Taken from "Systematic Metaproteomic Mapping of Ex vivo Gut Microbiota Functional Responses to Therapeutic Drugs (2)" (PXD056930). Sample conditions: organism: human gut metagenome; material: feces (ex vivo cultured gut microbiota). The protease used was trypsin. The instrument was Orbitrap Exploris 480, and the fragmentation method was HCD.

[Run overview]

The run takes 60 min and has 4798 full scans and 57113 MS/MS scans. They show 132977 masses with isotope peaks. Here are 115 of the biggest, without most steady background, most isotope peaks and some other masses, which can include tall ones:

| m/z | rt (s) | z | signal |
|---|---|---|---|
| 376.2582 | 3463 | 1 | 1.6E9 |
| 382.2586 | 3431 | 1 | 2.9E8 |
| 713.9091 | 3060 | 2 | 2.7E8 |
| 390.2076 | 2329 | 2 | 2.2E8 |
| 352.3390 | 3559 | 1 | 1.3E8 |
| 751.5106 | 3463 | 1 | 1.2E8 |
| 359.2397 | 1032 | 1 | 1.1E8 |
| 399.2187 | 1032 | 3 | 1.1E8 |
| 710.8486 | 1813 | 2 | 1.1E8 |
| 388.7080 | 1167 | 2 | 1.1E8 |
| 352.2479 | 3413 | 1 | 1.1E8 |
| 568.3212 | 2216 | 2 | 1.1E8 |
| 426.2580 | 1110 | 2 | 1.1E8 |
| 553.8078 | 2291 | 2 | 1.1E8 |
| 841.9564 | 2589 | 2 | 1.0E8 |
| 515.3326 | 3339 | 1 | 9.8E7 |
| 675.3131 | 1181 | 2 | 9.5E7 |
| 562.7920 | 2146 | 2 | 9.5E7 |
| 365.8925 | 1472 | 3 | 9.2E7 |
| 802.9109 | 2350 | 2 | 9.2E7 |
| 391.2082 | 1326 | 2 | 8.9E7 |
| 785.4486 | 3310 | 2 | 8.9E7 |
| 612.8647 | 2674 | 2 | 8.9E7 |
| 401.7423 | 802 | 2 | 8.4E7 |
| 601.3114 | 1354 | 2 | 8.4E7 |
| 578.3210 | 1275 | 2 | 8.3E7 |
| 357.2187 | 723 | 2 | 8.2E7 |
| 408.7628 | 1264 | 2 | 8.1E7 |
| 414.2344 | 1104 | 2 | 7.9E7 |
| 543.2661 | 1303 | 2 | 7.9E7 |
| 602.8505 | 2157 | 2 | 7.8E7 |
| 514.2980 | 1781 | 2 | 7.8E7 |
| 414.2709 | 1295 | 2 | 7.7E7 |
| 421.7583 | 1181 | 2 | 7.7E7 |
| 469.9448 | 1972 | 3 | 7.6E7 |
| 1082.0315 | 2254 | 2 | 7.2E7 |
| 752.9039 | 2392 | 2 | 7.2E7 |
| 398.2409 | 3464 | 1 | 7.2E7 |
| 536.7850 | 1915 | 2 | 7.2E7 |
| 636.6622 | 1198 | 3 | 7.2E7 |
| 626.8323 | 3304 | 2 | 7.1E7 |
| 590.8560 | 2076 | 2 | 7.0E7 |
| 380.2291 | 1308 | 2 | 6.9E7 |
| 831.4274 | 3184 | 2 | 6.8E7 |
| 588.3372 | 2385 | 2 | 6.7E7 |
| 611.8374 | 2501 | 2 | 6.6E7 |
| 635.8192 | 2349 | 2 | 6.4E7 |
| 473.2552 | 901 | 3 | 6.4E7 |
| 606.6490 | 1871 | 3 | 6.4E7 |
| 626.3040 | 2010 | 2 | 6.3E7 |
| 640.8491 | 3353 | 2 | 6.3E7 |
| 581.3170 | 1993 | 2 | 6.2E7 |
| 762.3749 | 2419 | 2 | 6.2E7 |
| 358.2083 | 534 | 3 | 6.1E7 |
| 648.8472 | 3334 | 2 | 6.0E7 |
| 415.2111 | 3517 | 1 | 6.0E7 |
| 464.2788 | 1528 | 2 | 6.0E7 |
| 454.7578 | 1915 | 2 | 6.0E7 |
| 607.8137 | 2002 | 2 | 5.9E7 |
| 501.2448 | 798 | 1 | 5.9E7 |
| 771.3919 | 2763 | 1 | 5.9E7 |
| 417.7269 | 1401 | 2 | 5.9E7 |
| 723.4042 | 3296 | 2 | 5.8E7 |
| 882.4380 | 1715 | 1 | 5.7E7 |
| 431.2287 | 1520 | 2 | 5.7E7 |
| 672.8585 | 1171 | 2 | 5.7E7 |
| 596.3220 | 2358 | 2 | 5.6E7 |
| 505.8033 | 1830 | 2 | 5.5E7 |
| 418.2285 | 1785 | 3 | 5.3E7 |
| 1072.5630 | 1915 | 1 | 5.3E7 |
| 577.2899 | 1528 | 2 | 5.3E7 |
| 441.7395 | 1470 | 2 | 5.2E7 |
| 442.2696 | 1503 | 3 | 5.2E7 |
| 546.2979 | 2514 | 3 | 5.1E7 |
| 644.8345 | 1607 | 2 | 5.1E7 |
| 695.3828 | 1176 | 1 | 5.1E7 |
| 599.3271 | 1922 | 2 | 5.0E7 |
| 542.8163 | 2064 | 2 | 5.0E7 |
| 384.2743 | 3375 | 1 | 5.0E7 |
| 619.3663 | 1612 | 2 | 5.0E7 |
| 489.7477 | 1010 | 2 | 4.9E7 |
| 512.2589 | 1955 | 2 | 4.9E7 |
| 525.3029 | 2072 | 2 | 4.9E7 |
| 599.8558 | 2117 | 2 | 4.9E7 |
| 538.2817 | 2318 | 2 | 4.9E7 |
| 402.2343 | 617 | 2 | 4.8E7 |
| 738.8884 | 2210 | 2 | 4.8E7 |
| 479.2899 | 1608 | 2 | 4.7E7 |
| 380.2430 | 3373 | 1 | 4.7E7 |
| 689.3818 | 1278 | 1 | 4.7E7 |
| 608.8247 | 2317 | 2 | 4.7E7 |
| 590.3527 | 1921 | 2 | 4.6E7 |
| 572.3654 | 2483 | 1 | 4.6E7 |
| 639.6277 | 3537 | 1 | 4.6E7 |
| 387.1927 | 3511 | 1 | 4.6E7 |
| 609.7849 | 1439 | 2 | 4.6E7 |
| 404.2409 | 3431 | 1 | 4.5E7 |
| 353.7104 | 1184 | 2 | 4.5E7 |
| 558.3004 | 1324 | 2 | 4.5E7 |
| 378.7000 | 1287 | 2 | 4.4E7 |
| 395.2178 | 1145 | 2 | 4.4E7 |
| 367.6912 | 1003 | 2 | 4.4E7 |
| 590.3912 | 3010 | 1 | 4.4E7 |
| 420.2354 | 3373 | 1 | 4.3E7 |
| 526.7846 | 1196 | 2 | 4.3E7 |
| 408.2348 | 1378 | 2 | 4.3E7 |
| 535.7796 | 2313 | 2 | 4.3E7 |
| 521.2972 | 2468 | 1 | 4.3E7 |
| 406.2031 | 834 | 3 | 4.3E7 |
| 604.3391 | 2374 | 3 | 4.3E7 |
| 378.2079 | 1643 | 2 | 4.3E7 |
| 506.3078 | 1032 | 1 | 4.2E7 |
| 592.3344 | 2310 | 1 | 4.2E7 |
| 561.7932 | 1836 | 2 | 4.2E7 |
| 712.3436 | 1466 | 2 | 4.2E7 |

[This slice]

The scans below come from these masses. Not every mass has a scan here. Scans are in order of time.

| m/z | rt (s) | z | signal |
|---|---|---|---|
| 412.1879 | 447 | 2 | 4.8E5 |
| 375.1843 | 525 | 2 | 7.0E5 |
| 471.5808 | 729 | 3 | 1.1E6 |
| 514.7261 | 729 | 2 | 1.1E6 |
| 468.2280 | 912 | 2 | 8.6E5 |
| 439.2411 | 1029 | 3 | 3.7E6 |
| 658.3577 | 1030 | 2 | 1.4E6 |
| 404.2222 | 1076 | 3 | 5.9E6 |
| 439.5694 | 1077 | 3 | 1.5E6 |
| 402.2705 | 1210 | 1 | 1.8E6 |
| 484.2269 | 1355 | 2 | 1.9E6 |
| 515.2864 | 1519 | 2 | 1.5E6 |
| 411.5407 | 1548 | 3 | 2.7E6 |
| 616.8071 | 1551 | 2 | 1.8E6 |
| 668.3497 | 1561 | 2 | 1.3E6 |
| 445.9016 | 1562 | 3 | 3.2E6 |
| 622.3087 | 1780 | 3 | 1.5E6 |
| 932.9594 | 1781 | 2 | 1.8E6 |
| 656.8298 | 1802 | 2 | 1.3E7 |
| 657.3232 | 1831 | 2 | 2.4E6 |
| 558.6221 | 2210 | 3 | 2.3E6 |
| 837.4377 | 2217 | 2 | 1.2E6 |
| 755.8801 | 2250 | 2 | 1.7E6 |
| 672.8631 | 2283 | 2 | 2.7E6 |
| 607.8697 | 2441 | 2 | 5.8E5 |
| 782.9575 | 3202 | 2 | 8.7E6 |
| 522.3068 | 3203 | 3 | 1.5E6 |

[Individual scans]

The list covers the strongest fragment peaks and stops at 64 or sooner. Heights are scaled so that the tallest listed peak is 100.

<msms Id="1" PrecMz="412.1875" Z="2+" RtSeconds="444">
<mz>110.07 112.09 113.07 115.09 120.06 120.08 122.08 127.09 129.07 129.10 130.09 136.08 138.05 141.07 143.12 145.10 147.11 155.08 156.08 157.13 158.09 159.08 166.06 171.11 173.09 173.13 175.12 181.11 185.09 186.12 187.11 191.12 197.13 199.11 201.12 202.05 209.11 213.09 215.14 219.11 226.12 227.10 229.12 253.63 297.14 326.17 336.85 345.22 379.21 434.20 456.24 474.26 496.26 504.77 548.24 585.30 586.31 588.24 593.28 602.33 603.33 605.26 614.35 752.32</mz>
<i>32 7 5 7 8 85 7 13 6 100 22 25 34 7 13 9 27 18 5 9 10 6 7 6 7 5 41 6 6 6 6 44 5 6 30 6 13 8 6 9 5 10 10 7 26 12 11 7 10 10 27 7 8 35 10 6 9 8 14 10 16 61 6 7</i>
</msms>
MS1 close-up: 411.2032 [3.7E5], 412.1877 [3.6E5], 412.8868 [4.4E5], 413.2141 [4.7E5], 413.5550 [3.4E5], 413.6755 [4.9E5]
Annotated peaks:
175.12 y(1) +R
434.20 y(4) +SGD
548.24 y(5) +N
605.26 y(6) +G
219.11 b(2) +AF
158.09 y(1)-17
588.24 y(6)-17
191.12 a(2)
112.09 imm(R-17)
120.08 imm(F)
First choice: AFGNSGDR [99%]

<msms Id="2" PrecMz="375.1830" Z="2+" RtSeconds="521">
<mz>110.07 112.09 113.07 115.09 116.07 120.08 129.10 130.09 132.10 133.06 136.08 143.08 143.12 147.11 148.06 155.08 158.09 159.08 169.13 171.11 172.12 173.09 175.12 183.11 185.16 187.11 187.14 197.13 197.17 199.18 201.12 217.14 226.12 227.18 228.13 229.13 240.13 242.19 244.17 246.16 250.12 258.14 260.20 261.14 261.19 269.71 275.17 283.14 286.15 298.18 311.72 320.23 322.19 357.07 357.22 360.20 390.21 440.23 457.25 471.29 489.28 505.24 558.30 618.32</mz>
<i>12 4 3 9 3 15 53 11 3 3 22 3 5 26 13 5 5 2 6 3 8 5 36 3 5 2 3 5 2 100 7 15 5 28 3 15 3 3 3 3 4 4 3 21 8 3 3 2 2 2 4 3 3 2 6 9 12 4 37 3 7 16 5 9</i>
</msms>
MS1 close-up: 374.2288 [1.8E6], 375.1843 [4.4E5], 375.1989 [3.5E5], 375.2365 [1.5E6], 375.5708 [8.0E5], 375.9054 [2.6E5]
Annotated peaks:
175.12 y(1) +R
246.16 y(2) +A
390.21 y(4) +SG
505.24 y(5) +D
618.32 y(6) +L
158.09 y(1)-17
229.13 y(2)-17
286.15 y(3)-17
217.14 a(2)
112.09 imm(R-17)
First choice: MLDSGAR [85%]

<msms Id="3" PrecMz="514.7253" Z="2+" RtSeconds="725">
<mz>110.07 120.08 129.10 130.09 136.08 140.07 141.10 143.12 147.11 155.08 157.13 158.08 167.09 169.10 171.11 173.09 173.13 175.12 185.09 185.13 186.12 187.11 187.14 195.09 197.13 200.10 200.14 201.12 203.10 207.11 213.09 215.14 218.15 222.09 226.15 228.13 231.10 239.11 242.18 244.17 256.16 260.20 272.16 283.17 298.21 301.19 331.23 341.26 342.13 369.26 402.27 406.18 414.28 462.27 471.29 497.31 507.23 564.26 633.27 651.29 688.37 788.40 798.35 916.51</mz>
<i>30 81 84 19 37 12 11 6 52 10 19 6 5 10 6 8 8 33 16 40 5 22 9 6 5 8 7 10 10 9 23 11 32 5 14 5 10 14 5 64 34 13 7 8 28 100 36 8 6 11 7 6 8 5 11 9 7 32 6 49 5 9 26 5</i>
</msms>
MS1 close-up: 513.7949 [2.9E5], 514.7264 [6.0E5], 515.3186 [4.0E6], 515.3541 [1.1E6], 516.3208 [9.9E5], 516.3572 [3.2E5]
Annotated peaks:
175.12 y(1) +R
406.18 y(3) +C[+57.0215]A
507.23 y(4) +T
564.26 y(5) +G
651.29 y(6) +S
798.35 y(7) +F
231.10 b(2) +ET
633.27 y(6)-18
213.09 b(2)-18
203.10 a(2)
120.08 imm(F)
First choice: ETFSGTC[+57.0215]AR [99%]

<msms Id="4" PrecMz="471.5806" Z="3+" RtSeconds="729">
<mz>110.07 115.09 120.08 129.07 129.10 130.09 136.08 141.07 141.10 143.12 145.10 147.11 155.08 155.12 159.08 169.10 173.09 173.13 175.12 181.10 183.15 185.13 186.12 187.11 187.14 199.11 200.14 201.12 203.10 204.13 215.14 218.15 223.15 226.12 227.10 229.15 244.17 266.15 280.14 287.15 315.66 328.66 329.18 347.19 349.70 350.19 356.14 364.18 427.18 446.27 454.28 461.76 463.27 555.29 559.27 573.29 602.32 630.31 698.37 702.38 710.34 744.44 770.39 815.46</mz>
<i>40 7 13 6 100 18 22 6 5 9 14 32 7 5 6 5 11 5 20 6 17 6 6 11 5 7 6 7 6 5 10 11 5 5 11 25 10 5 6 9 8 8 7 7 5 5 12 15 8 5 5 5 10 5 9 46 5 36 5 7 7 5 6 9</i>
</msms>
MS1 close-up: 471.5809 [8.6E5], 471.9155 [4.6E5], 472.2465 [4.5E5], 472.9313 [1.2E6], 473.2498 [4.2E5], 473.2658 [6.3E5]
Annotated peaks:
147.11 y(1) +K
218.15 y(2) +A
347.19 y(3) +E
573.29 y(5) +PE
287.15 y(5)(2+)
559.27 b(6)
280.14 b(6)(2+)
630.31 b(7) +A
315.66 b(7)(2+)
364.18 b(8)(2+) +P
130.09 y(1)-17
200.14 y(2)-18
201.12 y(2)-17
329.18 y(3)-18
555.29 y(5)-18
129.10 a(2)
602.32 a(7)
129.07 int. GA
141.10 int. AP-28
169.10 int. AP
199.11 int. PE-28
227.10 int. PE
356.14 int. PEE
427.18 int. PEEA
110.07 imm(H)
First choice: GVHHGAAPIPEEAK [99%]

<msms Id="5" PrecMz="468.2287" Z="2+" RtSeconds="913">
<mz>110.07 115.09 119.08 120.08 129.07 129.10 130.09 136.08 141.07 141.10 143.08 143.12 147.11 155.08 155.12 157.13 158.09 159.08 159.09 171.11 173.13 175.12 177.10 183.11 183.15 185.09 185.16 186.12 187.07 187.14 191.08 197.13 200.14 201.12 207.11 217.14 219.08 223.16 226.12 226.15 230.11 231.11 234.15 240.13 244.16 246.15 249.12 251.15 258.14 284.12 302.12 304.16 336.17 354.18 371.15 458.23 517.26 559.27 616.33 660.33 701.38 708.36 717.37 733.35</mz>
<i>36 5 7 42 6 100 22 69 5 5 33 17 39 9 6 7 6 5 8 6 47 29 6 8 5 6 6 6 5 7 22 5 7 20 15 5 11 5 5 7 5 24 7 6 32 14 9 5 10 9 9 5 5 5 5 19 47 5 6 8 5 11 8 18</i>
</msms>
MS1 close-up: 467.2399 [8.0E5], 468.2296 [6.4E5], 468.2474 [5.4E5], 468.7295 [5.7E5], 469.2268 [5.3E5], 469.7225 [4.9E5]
Annotated peaks:
147.11 y(1) +K
234.15 y(2) +S
517.26 y(5) +PGE
616.33 y(6) +V
717.37 y(7) +T
219.08 b(2) +SM
129.10 y(1)-18
130.09 y(1)-17
302.12 b(3)-18
191.08 a(2)
First choice: SMTVPGESK [99%]

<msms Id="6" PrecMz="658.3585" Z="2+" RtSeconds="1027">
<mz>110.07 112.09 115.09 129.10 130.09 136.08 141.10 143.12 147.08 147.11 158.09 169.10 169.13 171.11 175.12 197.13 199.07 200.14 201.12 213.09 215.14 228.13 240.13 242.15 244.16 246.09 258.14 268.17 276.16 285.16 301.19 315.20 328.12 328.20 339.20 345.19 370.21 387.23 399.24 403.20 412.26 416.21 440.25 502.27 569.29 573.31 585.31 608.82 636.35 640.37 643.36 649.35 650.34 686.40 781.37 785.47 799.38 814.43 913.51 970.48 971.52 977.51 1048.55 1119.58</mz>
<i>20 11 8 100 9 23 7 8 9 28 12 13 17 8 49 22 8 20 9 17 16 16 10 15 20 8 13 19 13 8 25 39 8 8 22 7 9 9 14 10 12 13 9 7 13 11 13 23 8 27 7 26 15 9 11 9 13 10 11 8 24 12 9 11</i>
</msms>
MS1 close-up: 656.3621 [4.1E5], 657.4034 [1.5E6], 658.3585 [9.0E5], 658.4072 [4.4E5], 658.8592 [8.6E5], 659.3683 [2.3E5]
Annotated peaks:
175.12 y(1) +R
403.20 y(4) +GNG
502.27 y(5) +V
573.31 y(6) +A
686.40 y(7) +L
785.47 y(8) +V
971.52 y(10) +GE
345.19 b(3) +STR
814.43 b(8)
913.51 b(9) +V
158.09 y(1)-17
649.35 prec-18(2+)
112.09 imm(R-17)
First choice: STRGEVLAVGNGR [99%]

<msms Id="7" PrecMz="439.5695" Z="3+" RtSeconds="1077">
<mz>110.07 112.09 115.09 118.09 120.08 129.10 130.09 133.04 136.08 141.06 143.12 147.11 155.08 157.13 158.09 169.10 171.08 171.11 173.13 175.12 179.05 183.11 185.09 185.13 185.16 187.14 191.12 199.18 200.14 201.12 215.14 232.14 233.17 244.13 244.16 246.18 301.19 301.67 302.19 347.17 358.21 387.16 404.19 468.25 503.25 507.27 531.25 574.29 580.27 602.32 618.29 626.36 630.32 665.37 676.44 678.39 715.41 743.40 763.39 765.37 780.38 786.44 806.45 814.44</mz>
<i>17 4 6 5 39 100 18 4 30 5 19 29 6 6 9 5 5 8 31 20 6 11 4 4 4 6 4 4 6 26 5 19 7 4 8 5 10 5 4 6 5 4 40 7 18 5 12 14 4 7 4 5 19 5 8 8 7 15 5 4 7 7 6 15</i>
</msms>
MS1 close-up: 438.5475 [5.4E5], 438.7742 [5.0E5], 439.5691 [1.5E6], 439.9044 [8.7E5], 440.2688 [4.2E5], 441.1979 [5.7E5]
Relative to scan 6, this peptide measures about 0.98 Da heavier. The peaks in common include scan 6's b(8) and y(1). Moved by the same mass: that scan's y(4) to 404.19, y(5) to 503.25, y(6) to 574.29, y(8) to 786.44.
Annotated peaks:
175.12 y(1) +R
232.14 y(2) +G
347.17 y(3) +N[+0.9840]
404.19 y(4) +G
503.25 y(5) +V
574.29 y(6) +A
786.44 y(8) +VL
531.25 b(5)
630.32 b(6) +V
743.40 b(7) +L
814.44 b(8) +A
158.09 y(1)-17
387.16 y(4)-17
171.08 b(2)-18
602.32 a(6)
112.09 imm(R-17)
First choice: STRGEVLAVGN[+0.9840]GR [98%]

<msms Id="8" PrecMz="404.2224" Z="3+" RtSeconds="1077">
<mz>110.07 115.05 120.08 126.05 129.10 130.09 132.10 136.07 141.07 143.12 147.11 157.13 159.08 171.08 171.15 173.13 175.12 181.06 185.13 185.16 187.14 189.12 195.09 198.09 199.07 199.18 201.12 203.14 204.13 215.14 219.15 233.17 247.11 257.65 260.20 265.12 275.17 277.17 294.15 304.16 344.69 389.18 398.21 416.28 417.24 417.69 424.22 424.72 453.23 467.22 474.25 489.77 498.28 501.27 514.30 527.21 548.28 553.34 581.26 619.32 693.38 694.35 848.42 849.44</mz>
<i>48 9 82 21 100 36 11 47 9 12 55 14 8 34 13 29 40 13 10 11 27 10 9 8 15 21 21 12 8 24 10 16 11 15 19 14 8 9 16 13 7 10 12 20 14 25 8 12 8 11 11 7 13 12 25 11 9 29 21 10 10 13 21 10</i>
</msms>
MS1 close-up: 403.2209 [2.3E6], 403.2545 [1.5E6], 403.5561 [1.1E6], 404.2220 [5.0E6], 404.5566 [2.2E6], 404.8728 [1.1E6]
Annotated peaks:
147.11 y(1) +K
260.20 y(2) +L
416.28 y(4) +GV
553.34 y(5) +H
277.17 y(5)(2+)
498.28 y(10)(2+)
129.10 y(1)-18
130.09 y(1)-17
489.77 y(10)-17(2+)
198.09 b(2)-18
199.07 b(2)-17
389.18 b(8)-18(2+)
417.69 b(9)-18(2+)
467.22 b(10)-18(2+)
294.15 int. HGV
110.07 imm(H)
First choice: QSGGNTLHGVLK [90%]

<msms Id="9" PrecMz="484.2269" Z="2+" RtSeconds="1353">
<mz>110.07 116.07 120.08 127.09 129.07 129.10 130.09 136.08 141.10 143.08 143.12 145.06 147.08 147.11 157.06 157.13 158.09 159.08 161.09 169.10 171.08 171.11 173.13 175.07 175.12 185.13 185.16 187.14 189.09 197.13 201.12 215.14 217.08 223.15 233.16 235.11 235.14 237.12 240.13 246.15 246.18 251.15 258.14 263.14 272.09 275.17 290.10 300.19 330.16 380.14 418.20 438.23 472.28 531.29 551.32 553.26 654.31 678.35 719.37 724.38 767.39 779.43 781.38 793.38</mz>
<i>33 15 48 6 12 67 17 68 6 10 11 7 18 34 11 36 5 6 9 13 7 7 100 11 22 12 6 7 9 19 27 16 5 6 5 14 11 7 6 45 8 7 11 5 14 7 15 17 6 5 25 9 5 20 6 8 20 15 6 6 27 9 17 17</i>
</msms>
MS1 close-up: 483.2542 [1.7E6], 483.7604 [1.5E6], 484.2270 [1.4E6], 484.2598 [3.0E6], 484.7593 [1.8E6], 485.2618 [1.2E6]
Annotated peaks:
175.12 y(1) +R
246.15 y(2) +A
418.20 y(4) +GD
531.29 y(5) +L
678.35 y(6) +F
793.38 y(7) +D
175.07 b(2) +SS
290.10 b(3) +D
158.09 y(1)-17
157.06 b(2)-18
272.09 b(3)-18
147.08 a(2)
120.08 imm(F)
First choice: SSDFLGDAR [99%]

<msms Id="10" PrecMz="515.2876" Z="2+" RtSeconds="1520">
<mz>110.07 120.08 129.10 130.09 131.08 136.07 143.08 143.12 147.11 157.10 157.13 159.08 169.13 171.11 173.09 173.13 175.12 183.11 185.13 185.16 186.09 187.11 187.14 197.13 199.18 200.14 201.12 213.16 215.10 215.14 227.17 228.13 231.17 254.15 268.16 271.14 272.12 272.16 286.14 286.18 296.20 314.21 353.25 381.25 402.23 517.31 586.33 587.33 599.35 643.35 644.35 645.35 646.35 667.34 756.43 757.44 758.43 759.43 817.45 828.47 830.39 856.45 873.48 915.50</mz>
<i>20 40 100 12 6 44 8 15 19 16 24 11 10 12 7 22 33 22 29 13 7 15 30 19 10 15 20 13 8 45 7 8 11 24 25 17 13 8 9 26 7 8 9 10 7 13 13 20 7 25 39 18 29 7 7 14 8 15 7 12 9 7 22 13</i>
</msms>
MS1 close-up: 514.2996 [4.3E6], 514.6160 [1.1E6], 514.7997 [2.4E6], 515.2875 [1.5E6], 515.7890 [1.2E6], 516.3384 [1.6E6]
Annotated peaks:
175.12 y(1) +R
517.31 y(4) +QTI
646.35 y(5) +E
759.43 y(6) +L
873.48 y(7) +N
157.10 b(2) +GV
271.14 b(3) +N
856.45 y(7)-17
129.10 a(2)
First choice: GVNLEQTIR [99%]

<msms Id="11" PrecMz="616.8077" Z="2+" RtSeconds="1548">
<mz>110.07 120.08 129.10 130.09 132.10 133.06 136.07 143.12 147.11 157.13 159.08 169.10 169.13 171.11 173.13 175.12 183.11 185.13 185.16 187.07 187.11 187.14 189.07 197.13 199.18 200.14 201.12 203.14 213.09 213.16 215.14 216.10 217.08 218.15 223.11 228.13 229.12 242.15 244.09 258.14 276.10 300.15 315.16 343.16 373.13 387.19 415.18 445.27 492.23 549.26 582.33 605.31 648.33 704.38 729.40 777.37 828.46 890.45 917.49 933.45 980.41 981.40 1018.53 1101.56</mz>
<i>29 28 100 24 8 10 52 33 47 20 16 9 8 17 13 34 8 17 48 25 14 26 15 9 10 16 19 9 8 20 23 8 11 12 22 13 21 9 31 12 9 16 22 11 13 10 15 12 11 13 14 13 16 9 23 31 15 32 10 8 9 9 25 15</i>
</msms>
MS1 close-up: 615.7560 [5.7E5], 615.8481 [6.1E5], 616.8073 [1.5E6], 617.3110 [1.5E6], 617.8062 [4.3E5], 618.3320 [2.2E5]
Annotated peaks:
147.11 y(1) +K
218.15 y(2) +A
445.27 y(4) +NL
582.33 y(5) +H
729.40 y(6) +F
828.46 y(7) +V
1101.56 y(10) +GSE
189.07 b(2) +MG
276.10 b(3) +S
129.10 y(1)-18
130.09 y(1)-17
200.14 y(2)-18
201.12 y(2)-17
110.07 imm(H)
120.08 imm(F)
First choice: MGSEVFHNLAK [99%]

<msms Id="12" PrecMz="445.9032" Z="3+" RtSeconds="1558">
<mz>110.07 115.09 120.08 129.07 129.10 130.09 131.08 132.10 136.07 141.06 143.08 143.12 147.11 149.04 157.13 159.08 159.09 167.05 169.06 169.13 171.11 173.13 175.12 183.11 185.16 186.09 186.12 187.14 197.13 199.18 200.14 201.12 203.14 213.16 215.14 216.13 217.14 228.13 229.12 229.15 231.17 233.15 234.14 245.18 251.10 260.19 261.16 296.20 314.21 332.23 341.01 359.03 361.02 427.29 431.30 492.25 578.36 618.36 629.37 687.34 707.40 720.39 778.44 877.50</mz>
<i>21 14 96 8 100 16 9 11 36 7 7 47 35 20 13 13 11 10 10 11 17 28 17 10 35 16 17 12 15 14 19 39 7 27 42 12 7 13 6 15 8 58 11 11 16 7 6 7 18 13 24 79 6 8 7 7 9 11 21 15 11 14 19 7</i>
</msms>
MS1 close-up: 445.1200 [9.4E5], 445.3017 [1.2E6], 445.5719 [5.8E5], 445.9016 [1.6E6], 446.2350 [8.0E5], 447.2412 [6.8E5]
Annotated peaks:
147.11 y(1) +K
332.23 y(3) +GK
431.30 y(4) +V
578.36 y(5) +F
707.40 y(6) +E
778.44 y(7) +A
877.50 y(8) +V
159.08 b(2) +TG
129.10 y(1)-18
130.09 y(1)-17
141.06 b(2)-18
131.08 a(2)
120.08 imm(F)
First choice: TGNDAVAEFVGKK [99%]

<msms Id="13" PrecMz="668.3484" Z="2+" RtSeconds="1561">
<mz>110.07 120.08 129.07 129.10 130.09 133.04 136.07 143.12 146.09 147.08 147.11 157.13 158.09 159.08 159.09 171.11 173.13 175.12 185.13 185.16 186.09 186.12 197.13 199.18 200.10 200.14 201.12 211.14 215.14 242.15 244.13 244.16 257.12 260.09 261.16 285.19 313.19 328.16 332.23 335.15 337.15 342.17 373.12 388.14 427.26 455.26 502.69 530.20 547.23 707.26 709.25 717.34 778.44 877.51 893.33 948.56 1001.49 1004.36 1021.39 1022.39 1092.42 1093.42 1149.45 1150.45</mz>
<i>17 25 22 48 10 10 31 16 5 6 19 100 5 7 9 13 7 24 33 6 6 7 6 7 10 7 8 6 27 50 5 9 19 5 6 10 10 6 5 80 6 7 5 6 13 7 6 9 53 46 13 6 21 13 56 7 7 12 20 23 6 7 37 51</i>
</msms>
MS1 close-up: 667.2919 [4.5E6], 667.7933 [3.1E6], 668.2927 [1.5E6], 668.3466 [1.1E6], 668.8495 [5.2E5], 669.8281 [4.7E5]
The same neutral mass as scan 12, in a different charge state and at about the same time. The peaks in common include that scan's b(2), y(1), y(3), y(7) and y(8).
Annotated peaks:
147.11 y(1) +K
332.23 y(3) +GK
778.44 y(7)
877.51 y(8) +V
948.56 y(9) +A
159.08 b(2) +TG
388.14 b(4) +ND
129.10 y(1)-18
130.09 y(1)-17
120.08 imm(F)
First choice: TGNDAVAEFVGKK [90%]

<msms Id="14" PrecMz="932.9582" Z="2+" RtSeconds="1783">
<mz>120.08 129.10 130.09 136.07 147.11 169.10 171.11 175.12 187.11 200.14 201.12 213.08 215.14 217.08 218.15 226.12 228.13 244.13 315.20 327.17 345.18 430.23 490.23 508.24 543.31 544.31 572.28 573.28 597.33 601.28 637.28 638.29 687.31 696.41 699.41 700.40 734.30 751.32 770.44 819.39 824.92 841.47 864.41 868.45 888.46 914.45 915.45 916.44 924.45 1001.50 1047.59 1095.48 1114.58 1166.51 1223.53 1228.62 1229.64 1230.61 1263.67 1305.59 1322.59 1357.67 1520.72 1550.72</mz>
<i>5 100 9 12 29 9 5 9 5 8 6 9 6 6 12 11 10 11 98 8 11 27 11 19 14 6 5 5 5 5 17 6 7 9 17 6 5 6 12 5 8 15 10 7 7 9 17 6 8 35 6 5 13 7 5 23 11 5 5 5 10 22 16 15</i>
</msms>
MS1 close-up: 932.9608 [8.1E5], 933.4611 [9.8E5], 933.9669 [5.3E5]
Annotated peaks:
147.11 y(1) +K
218.15 y(2) +A
315.20 y(3) +P
430.23 y(4) +D
543.31 y(5) +I
699.41 y(7) +GV
770.44 y(8) +A
841.47 y(9) +A
1001.50 y(10) +C[+57.0215]
1114.58 y(11) +L
1228.62 y(12) +N
1357.67 y(13) +E
1520.72 y(14) +Y
824.92 y(15)(2+) +K
217.08 b(2) +TD
345.18 b(3) +K
508.24 b(4) +Y
637.28 b(5) +E
751.32 b(6) +N
864.41 b(7) +L
1095.48 b(9) +C[+57.0215]A
1166.51 b(10) +A
1223.53 b(11) +G
1322.59 b(12) +V
1550.72 b(14) +ID
129.10 y(1)-18
130.09 y(1)-17
200.14 y(2)-18
201.12 y(2)-17
327.17 b(3)-18
490.23 b(4)-18
734.30 b(6)-17
924.45 prec-17(2+)
169.10 int. PA
213.08 int. DP
228.13 int. NL
244.13 int. DK
136.07 imm(Y)
First choice: TDKYENLC[+57.0215]AAGVIDPAK [99%]

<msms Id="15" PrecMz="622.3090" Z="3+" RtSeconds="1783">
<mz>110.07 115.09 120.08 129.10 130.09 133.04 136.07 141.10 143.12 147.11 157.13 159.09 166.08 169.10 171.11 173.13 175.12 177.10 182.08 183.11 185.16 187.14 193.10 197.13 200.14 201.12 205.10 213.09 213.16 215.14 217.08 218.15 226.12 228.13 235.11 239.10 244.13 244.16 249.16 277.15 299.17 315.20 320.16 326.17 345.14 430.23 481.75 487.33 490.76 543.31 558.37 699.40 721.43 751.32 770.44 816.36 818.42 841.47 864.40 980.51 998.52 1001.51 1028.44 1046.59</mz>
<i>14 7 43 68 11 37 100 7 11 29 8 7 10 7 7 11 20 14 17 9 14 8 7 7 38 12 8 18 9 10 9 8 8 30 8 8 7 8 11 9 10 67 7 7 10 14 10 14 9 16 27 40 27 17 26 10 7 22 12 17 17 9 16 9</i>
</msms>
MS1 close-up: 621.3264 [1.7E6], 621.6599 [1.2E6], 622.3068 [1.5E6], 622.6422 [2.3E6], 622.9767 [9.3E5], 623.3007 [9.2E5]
The same neutral mass as scan 14, at another charge and at about the same time. Recurring here: that scan's y(2), y(3), y(4), y(5), y(7), y(8), y(9) and y(10).
Annotated peaks:
147.11 y(1) +K
218.15 y(2) +A
315.20 y(3) +P
430.23 y(4) +D
543.31 y(5) +I
699.40 y(7) +GV
770.44 y(8) +A
841.47 y(9) +A
1001.51 y(10) +C[+57.0215]
217.08 b(2) +TD
751.32 b(6)
864.40 b(7) +L
129.10 y(1)-18
130.09 y(1)-17
200.14 y(2)-18
201.12 y(2)-17
228.13 int. AGV
299.17 int. AAGV
326.17 int. IDP
133.04 imm(C(cam))
136.07 imm(Y)
First choice: TDKYENLC[+57.0215]AAGVIDPAK [99%]

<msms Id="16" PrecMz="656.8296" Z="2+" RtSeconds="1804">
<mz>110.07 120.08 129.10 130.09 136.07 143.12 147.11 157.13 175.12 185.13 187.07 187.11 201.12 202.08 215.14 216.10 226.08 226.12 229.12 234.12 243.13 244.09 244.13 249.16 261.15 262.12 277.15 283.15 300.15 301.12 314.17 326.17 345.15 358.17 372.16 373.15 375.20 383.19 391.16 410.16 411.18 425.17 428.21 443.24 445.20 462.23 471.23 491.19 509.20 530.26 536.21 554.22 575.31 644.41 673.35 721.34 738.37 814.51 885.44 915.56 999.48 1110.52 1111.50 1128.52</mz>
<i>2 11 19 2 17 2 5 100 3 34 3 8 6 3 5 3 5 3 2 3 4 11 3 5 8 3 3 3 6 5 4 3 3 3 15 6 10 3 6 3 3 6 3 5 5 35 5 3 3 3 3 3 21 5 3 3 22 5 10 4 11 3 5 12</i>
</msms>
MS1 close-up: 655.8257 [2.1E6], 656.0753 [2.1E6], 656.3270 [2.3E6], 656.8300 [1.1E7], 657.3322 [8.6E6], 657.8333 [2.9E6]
Annotated peaks:
147.11 y(1) +K
261.15 y(2) +N
375.20 y(3) +N
462.23 y(4) +S
575.31 y(5) +I
738.37 y(6) +Y
885.44 y(7) +F
999.48 y(8) +N
1128.52 y(9) +E
185.13 b(2) +AI
314.17 b(3) +E
428.21 b(4) +N
129.10 y(1)-18
130.09 y(1)-17
244.13 y(2)-17
358.17 y(3)-17
445.20 y(4)-17
721.34 y(6)-17
1110.52 y(9)-18
1111.50 y(9)-17
411.18 b(4)-17
157.13 a(2)
201.12 int. IS
202.08 int. SN
215.14 int. IE-28
216.10 int. EN-28
226.08 int. EN-18
234.12 int. NF-28
243.13 int. IE
244.09 int. EN
249.16 int. YI-28
262.12 int. NF
277.15 int. YI
373.15 int. ENF-18
391.16 int. ENF
554.22 int. ENFY
120.08 imm(F)
136.07 imm(Y)
First choice: AIENFYISNNK [99%]

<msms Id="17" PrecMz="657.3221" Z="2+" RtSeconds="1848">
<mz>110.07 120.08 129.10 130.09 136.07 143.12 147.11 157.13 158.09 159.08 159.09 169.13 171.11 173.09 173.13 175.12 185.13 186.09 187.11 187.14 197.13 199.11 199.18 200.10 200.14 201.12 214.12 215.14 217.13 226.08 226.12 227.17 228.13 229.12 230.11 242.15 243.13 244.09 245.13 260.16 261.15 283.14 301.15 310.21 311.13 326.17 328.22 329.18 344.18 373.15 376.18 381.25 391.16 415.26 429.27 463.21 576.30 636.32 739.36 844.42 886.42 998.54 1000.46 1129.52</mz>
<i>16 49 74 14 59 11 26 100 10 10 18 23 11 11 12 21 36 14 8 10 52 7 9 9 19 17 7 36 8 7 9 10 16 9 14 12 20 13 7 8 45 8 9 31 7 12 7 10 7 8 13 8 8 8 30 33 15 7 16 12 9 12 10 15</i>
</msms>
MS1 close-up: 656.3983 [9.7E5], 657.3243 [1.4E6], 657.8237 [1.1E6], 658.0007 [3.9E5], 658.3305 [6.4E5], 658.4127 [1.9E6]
Relative to scan 16, the neutral mass is about 0.98 Da heavier. Recurring here: scan 16's b(2), y(1) and y(2). Shifted by that mass: that scan's y(3) to 376.18, y(4) to 463.21, y(5) to 576.30, y(6) to 739.36, y(7) to 886.42.
Annotated peaks:
147.11 y(1) +K
261.15 y(2) +N
376.18 y(3) +N[+0.9840]
463.21 y(4) +S
576.30 y(5) +I
739.36 y(6) +Y
886.42 y(7) +F
1000.46 y(8) +N
1129.52 y(9) +E
185.13 b(2) +AI
129.10 y(1)-18
130.09 y(1)-17
157.13 a(2)
373.15 int. ENF-18
391.16 int. ENF
120.08 imm(F)
136.07 imm(Y)
First choice: AIENFYISN[+0.9840]NK [95%]

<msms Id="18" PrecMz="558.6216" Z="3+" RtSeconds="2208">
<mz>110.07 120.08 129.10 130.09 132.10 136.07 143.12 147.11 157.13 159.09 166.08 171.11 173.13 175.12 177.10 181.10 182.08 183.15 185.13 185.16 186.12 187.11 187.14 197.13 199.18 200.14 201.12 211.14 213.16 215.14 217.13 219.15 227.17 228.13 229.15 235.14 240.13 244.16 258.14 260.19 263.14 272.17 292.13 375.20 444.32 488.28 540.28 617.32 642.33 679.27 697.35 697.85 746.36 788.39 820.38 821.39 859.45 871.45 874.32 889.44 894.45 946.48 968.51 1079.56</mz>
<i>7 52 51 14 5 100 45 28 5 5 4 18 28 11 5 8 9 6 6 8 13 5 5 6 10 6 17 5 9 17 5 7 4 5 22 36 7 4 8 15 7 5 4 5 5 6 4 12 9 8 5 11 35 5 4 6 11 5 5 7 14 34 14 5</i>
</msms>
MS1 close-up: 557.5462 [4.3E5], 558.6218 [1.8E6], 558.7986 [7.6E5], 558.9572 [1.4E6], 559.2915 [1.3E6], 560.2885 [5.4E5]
Annotated peaks:
147.11 y(1) +K
260.19 y(2) +L
187.14 y(3)(2+) +L
444.32 y(4) +A
894.45 y(8)
1079.56 y(10) +GK
642.33 y(12)(2+) +GF
263.14 b(2) +VY
129.10 y(1)-18
130.09 y(1)-17
697.35 y(13)-18(2+)
697.85 y(13)-17(2+)
235.14 a(2)
120.08 imm(F)
136.07 imm(Y)
First choice: VYQGFGKGDYDALLK [99%]

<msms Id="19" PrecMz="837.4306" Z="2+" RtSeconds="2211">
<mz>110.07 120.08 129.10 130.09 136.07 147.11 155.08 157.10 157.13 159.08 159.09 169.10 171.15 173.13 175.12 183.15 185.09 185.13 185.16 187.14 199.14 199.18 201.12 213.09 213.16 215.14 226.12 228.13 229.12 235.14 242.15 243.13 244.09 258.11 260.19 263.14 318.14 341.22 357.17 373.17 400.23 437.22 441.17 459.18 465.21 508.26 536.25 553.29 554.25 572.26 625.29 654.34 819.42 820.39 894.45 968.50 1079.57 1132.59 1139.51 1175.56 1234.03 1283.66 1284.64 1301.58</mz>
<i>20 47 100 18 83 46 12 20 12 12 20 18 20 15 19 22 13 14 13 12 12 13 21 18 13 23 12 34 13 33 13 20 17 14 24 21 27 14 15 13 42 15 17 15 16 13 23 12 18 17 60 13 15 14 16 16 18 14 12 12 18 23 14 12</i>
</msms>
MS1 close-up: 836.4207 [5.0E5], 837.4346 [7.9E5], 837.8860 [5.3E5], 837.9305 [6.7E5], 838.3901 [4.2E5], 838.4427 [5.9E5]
The same neutral mass as scan 18, in a different charge state and at about the same time. Shared peaks include scan 18's b(2), y(1), y(2), y(8) and y(10).
Annotated peaks:
147.11 y(1) +K
260.19 y(2) +L
894.45 y(8)
1079.57 y(10) +GK
1283.66 y(12) +GF
263.14 b(2) +VY
1301.58 b(12)
129.10 y(1)-18
130.09 y(1)-17
820.39 b(8)-17
235.14 a(2)
120.08 imm(F)
136.07 imm(Y)
First choice: VYQGFGKGDYDALLK [99%]

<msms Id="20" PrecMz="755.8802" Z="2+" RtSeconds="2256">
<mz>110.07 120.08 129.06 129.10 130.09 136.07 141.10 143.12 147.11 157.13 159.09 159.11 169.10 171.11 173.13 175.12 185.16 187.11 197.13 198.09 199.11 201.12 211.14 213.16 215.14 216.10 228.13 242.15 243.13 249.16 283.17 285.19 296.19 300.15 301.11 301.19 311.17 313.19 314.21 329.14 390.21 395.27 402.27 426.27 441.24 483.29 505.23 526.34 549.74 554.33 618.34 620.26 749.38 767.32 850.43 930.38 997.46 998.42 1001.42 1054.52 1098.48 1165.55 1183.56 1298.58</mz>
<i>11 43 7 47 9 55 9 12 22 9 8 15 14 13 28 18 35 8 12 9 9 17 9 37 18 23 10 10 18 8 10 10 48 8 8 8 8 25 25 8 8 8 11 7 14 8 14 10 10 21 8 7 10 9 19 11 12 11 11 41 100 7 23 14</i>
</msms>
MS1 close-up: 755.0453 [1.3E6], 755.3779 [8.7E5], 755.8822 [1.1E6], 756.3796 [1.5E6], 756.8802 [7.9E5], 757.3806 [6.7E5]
Annotated peaks:
175.12 y(1) +R
390.21 y(3) +SQ
505.23 y(4) +D
620.26 y(5) +D
767.32 y(6) +F
930.38 y(7) +Y
1001.42 y(8) +A
1098.48 y(9) +P
549.74 y(9)(2+)
1298.58 y(11) +TV
213.16 b(2) +VI
314.21 b(3) +T
296.19 b(3)-18
395.27 b(4)-18
185.16 a(2)
141.10 int. PA-28
169.10 int. PA
173.13 int. TV-28
197.13 int. VP
198.09 int. SQ-18
201.12 int. TV
215.14 int. IT
216.10 int. SQ
120.08 imm(F)
136.07 imm(Y)
First choice: VITVPAYFDDSQR [99%]

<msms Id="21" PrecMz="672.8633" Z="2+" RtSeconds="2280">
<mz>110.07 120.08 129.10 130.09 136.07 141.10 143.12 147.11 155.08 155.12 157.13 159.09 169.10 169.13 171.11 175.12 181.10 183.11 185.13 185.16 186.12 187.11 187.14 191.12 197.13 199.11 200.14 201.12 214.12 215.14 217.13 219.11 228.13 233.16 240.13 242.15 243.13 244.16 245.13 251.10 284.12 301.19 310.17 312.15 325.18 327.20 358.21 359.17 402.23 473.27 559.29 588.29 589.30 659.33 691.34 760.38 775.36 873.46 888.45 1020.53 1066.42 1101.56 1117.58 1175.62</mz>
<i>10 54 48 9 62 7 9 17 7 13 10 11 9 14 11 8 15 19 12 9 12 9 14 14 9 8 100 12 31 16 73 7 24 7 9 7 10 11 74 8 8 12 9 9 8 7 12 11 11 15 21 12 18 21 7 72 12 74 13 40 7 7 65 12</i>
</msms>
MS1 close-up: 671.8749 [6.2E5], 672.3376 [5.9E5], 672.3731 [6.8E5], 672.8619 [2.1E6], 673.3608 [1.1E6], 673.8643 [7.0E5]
Annotated peaks:
147.11 y(1) +K
244.16 y(2) +P
301.19 y(3) +G
402.23 y(4) +T
473.27 y(5) +A
588.29 y(6) +D
659.33 y(7) +A
760.38 y(8) +T
873.46 y(9) +I
1020.53 y(10) +F
1117.58 y(11) +P
559.29 y(11)(2+)
228.13 b(2) +NL
325.18 b(3) +P
1101.56 b(11)
129.10 y(1)-18
130.09 y(1)-17
200.14 a(2)
155.08 int. GP
187.14 int. IT-28
197.13 int. IT-18
215.14 int. IT
217.13 int. PF-28
245.13 int. PF
358.21 int. LPF
120.08 imm(F)
First choice: NLPFITADATGPK [99%]

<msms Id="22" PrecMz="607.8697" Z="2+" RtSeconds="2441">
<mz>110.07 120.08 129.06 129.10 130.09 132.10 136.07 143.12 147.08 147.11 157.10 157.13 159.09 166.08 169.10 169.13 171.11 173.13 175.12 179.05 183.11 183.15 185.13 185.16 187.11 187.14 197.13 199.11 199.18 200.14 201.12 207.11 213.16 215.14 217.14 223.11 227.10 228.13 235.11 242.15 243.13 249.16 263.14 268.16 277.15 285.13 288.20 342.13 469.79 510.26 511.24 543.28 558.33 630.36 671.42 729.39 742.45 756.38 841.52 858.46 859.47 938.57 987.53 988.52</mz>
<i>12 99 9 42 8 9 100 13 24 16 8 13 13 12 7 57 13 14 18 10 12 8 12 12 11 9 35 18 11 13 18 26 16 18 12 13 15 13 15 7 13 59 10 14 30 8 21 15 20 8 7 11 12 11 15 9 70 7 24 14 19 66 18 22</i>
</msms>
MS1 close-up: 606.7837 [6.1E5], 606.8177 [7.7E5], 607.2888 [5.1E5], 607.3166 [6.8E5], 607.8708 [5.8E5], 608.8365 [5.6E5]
Annotated peaks:
175.12 y(1) +R
288.20 y(2) +L
558.33 y(5) +NVG
671.42 y(6) +L
742.45 y(7) +A
841.52 y(8) +V
938.57 y(9) +P
469.79 y(9)(2+)
277.15 b(2) +IY
249.16 a(2)
268.16 int. PVA
136.07 imm(Y)
First choice: IYPVALNVGLR [99%]

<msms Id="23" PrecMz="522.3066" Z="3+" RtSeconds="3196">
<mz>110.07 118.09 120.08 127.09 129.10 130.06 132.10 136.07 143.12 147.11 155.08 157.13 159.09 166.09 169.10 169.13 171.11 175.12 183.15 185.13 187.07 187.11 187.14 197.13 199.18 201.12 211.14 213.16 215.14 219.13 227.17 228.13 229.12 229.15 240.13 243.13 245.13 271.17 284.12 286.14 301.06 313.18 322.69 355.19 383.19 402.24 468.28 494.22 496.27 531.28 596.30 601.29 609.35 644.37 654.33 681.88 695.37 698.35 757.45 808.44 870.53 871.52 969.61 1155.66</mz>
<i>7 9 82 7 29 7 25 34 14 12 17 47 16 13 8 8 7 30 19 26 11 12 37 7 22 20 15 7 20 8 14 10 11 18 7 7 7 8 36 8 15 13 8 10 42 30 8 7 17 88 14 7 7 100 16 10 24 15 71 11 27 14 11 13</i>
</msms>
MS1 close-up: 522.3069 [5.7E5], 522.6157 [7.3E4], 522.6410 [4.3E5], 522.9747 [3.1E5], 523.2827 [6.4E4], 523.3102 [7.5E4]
Annotated peaks:
175.12 y(1) +R
402.24 y(3) +NL
531.28 y(4) +E
644.37 y(5) +L
322.69 y(5)(2+)
757.45 y(6) +L
870.53 y(7) +L
969.61 y(8) +V
1155.66 y(10) +GE
185.13 b(2) +AL
313.18 b(3) +Q
596.30 b(6) +PGE
695.37 b(7) +V
808.44 b(8) +L
271.17 y(2)-17
681.88 y(12)-18(2+)
157.13 a(2)
127.09 int. PG-28
155.08 int. PG
187.07 int. GE
199.18 int. LL-28
201.12 int. EV-28
213.16 int. VL
215.14 int. LE-28
227.17 int. LL
228.13 int. NL
229.12 int. EV
243.13 int. LE
284.12 int. PGE
286.14 int. GEV
383.19 int. PGEV
496.27 int. PGEVL
First choice: ALQPGEVLLLENLR [99%]

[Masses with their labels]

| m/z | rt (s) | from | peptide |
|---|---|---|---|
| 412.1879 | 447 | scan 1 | AFGNSGDR |
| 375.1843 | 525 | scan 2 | MLDSGAR |
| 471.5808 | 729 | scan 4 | GVHHGAAPIPEEAK |
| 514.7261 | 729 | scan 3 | ETFSGTC[+57.0215]AR |
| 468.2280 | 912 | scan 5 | SMTVPGESK |
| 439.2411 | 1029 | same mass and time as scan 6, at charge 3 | STRGEVLAVGNGR |
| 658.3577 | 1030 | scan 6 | STRGEVLAVGNGR |
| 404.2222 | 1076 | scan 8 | QSGGNTLHGVLK |
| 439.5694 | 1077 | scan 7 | STRGEVLAVGN[+0.9840]GR |
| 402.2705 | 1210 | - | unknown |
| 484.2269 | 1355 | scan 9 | SSDFLGDAR |
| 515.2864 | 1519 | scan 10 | GVNLEQTIR |
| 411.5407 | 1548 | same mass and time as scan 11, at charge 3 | MGSEVFHNLAK |
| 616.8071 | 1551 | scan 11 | MGSEVFHNLAK |
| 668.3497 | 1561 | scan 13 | TGNDAVAEFVGKK |
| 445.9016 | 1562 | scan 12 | TGNDAVAEFVGKK |
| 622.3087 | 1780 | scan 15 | TDKYENLC[+57.0215]AAGVIDPAK |
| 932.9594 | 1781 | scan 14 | TDKYENLC[+57.0215]AAGVIDPAK |
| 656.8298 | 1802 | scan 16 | AIENFYISNNK |
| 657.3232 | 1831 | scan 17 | AIENFYISN[+0.9840]NK |
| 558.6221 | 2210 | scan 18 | VYQGFGKGDYDALLK |
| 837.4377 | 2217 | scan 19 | VYQGFGKGDYDALLK |
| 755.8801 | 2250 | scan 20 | VITVPAYFDDSQR |
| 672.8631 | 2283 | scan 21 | NLPFITADATGPK |
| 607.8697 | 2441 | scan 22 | IYPVALNVGLR |
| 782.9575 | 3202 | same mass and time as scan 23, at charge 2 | ALQPGEVLLLENLR |
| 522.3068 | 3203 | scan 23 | ALQPGEVLLLENLR |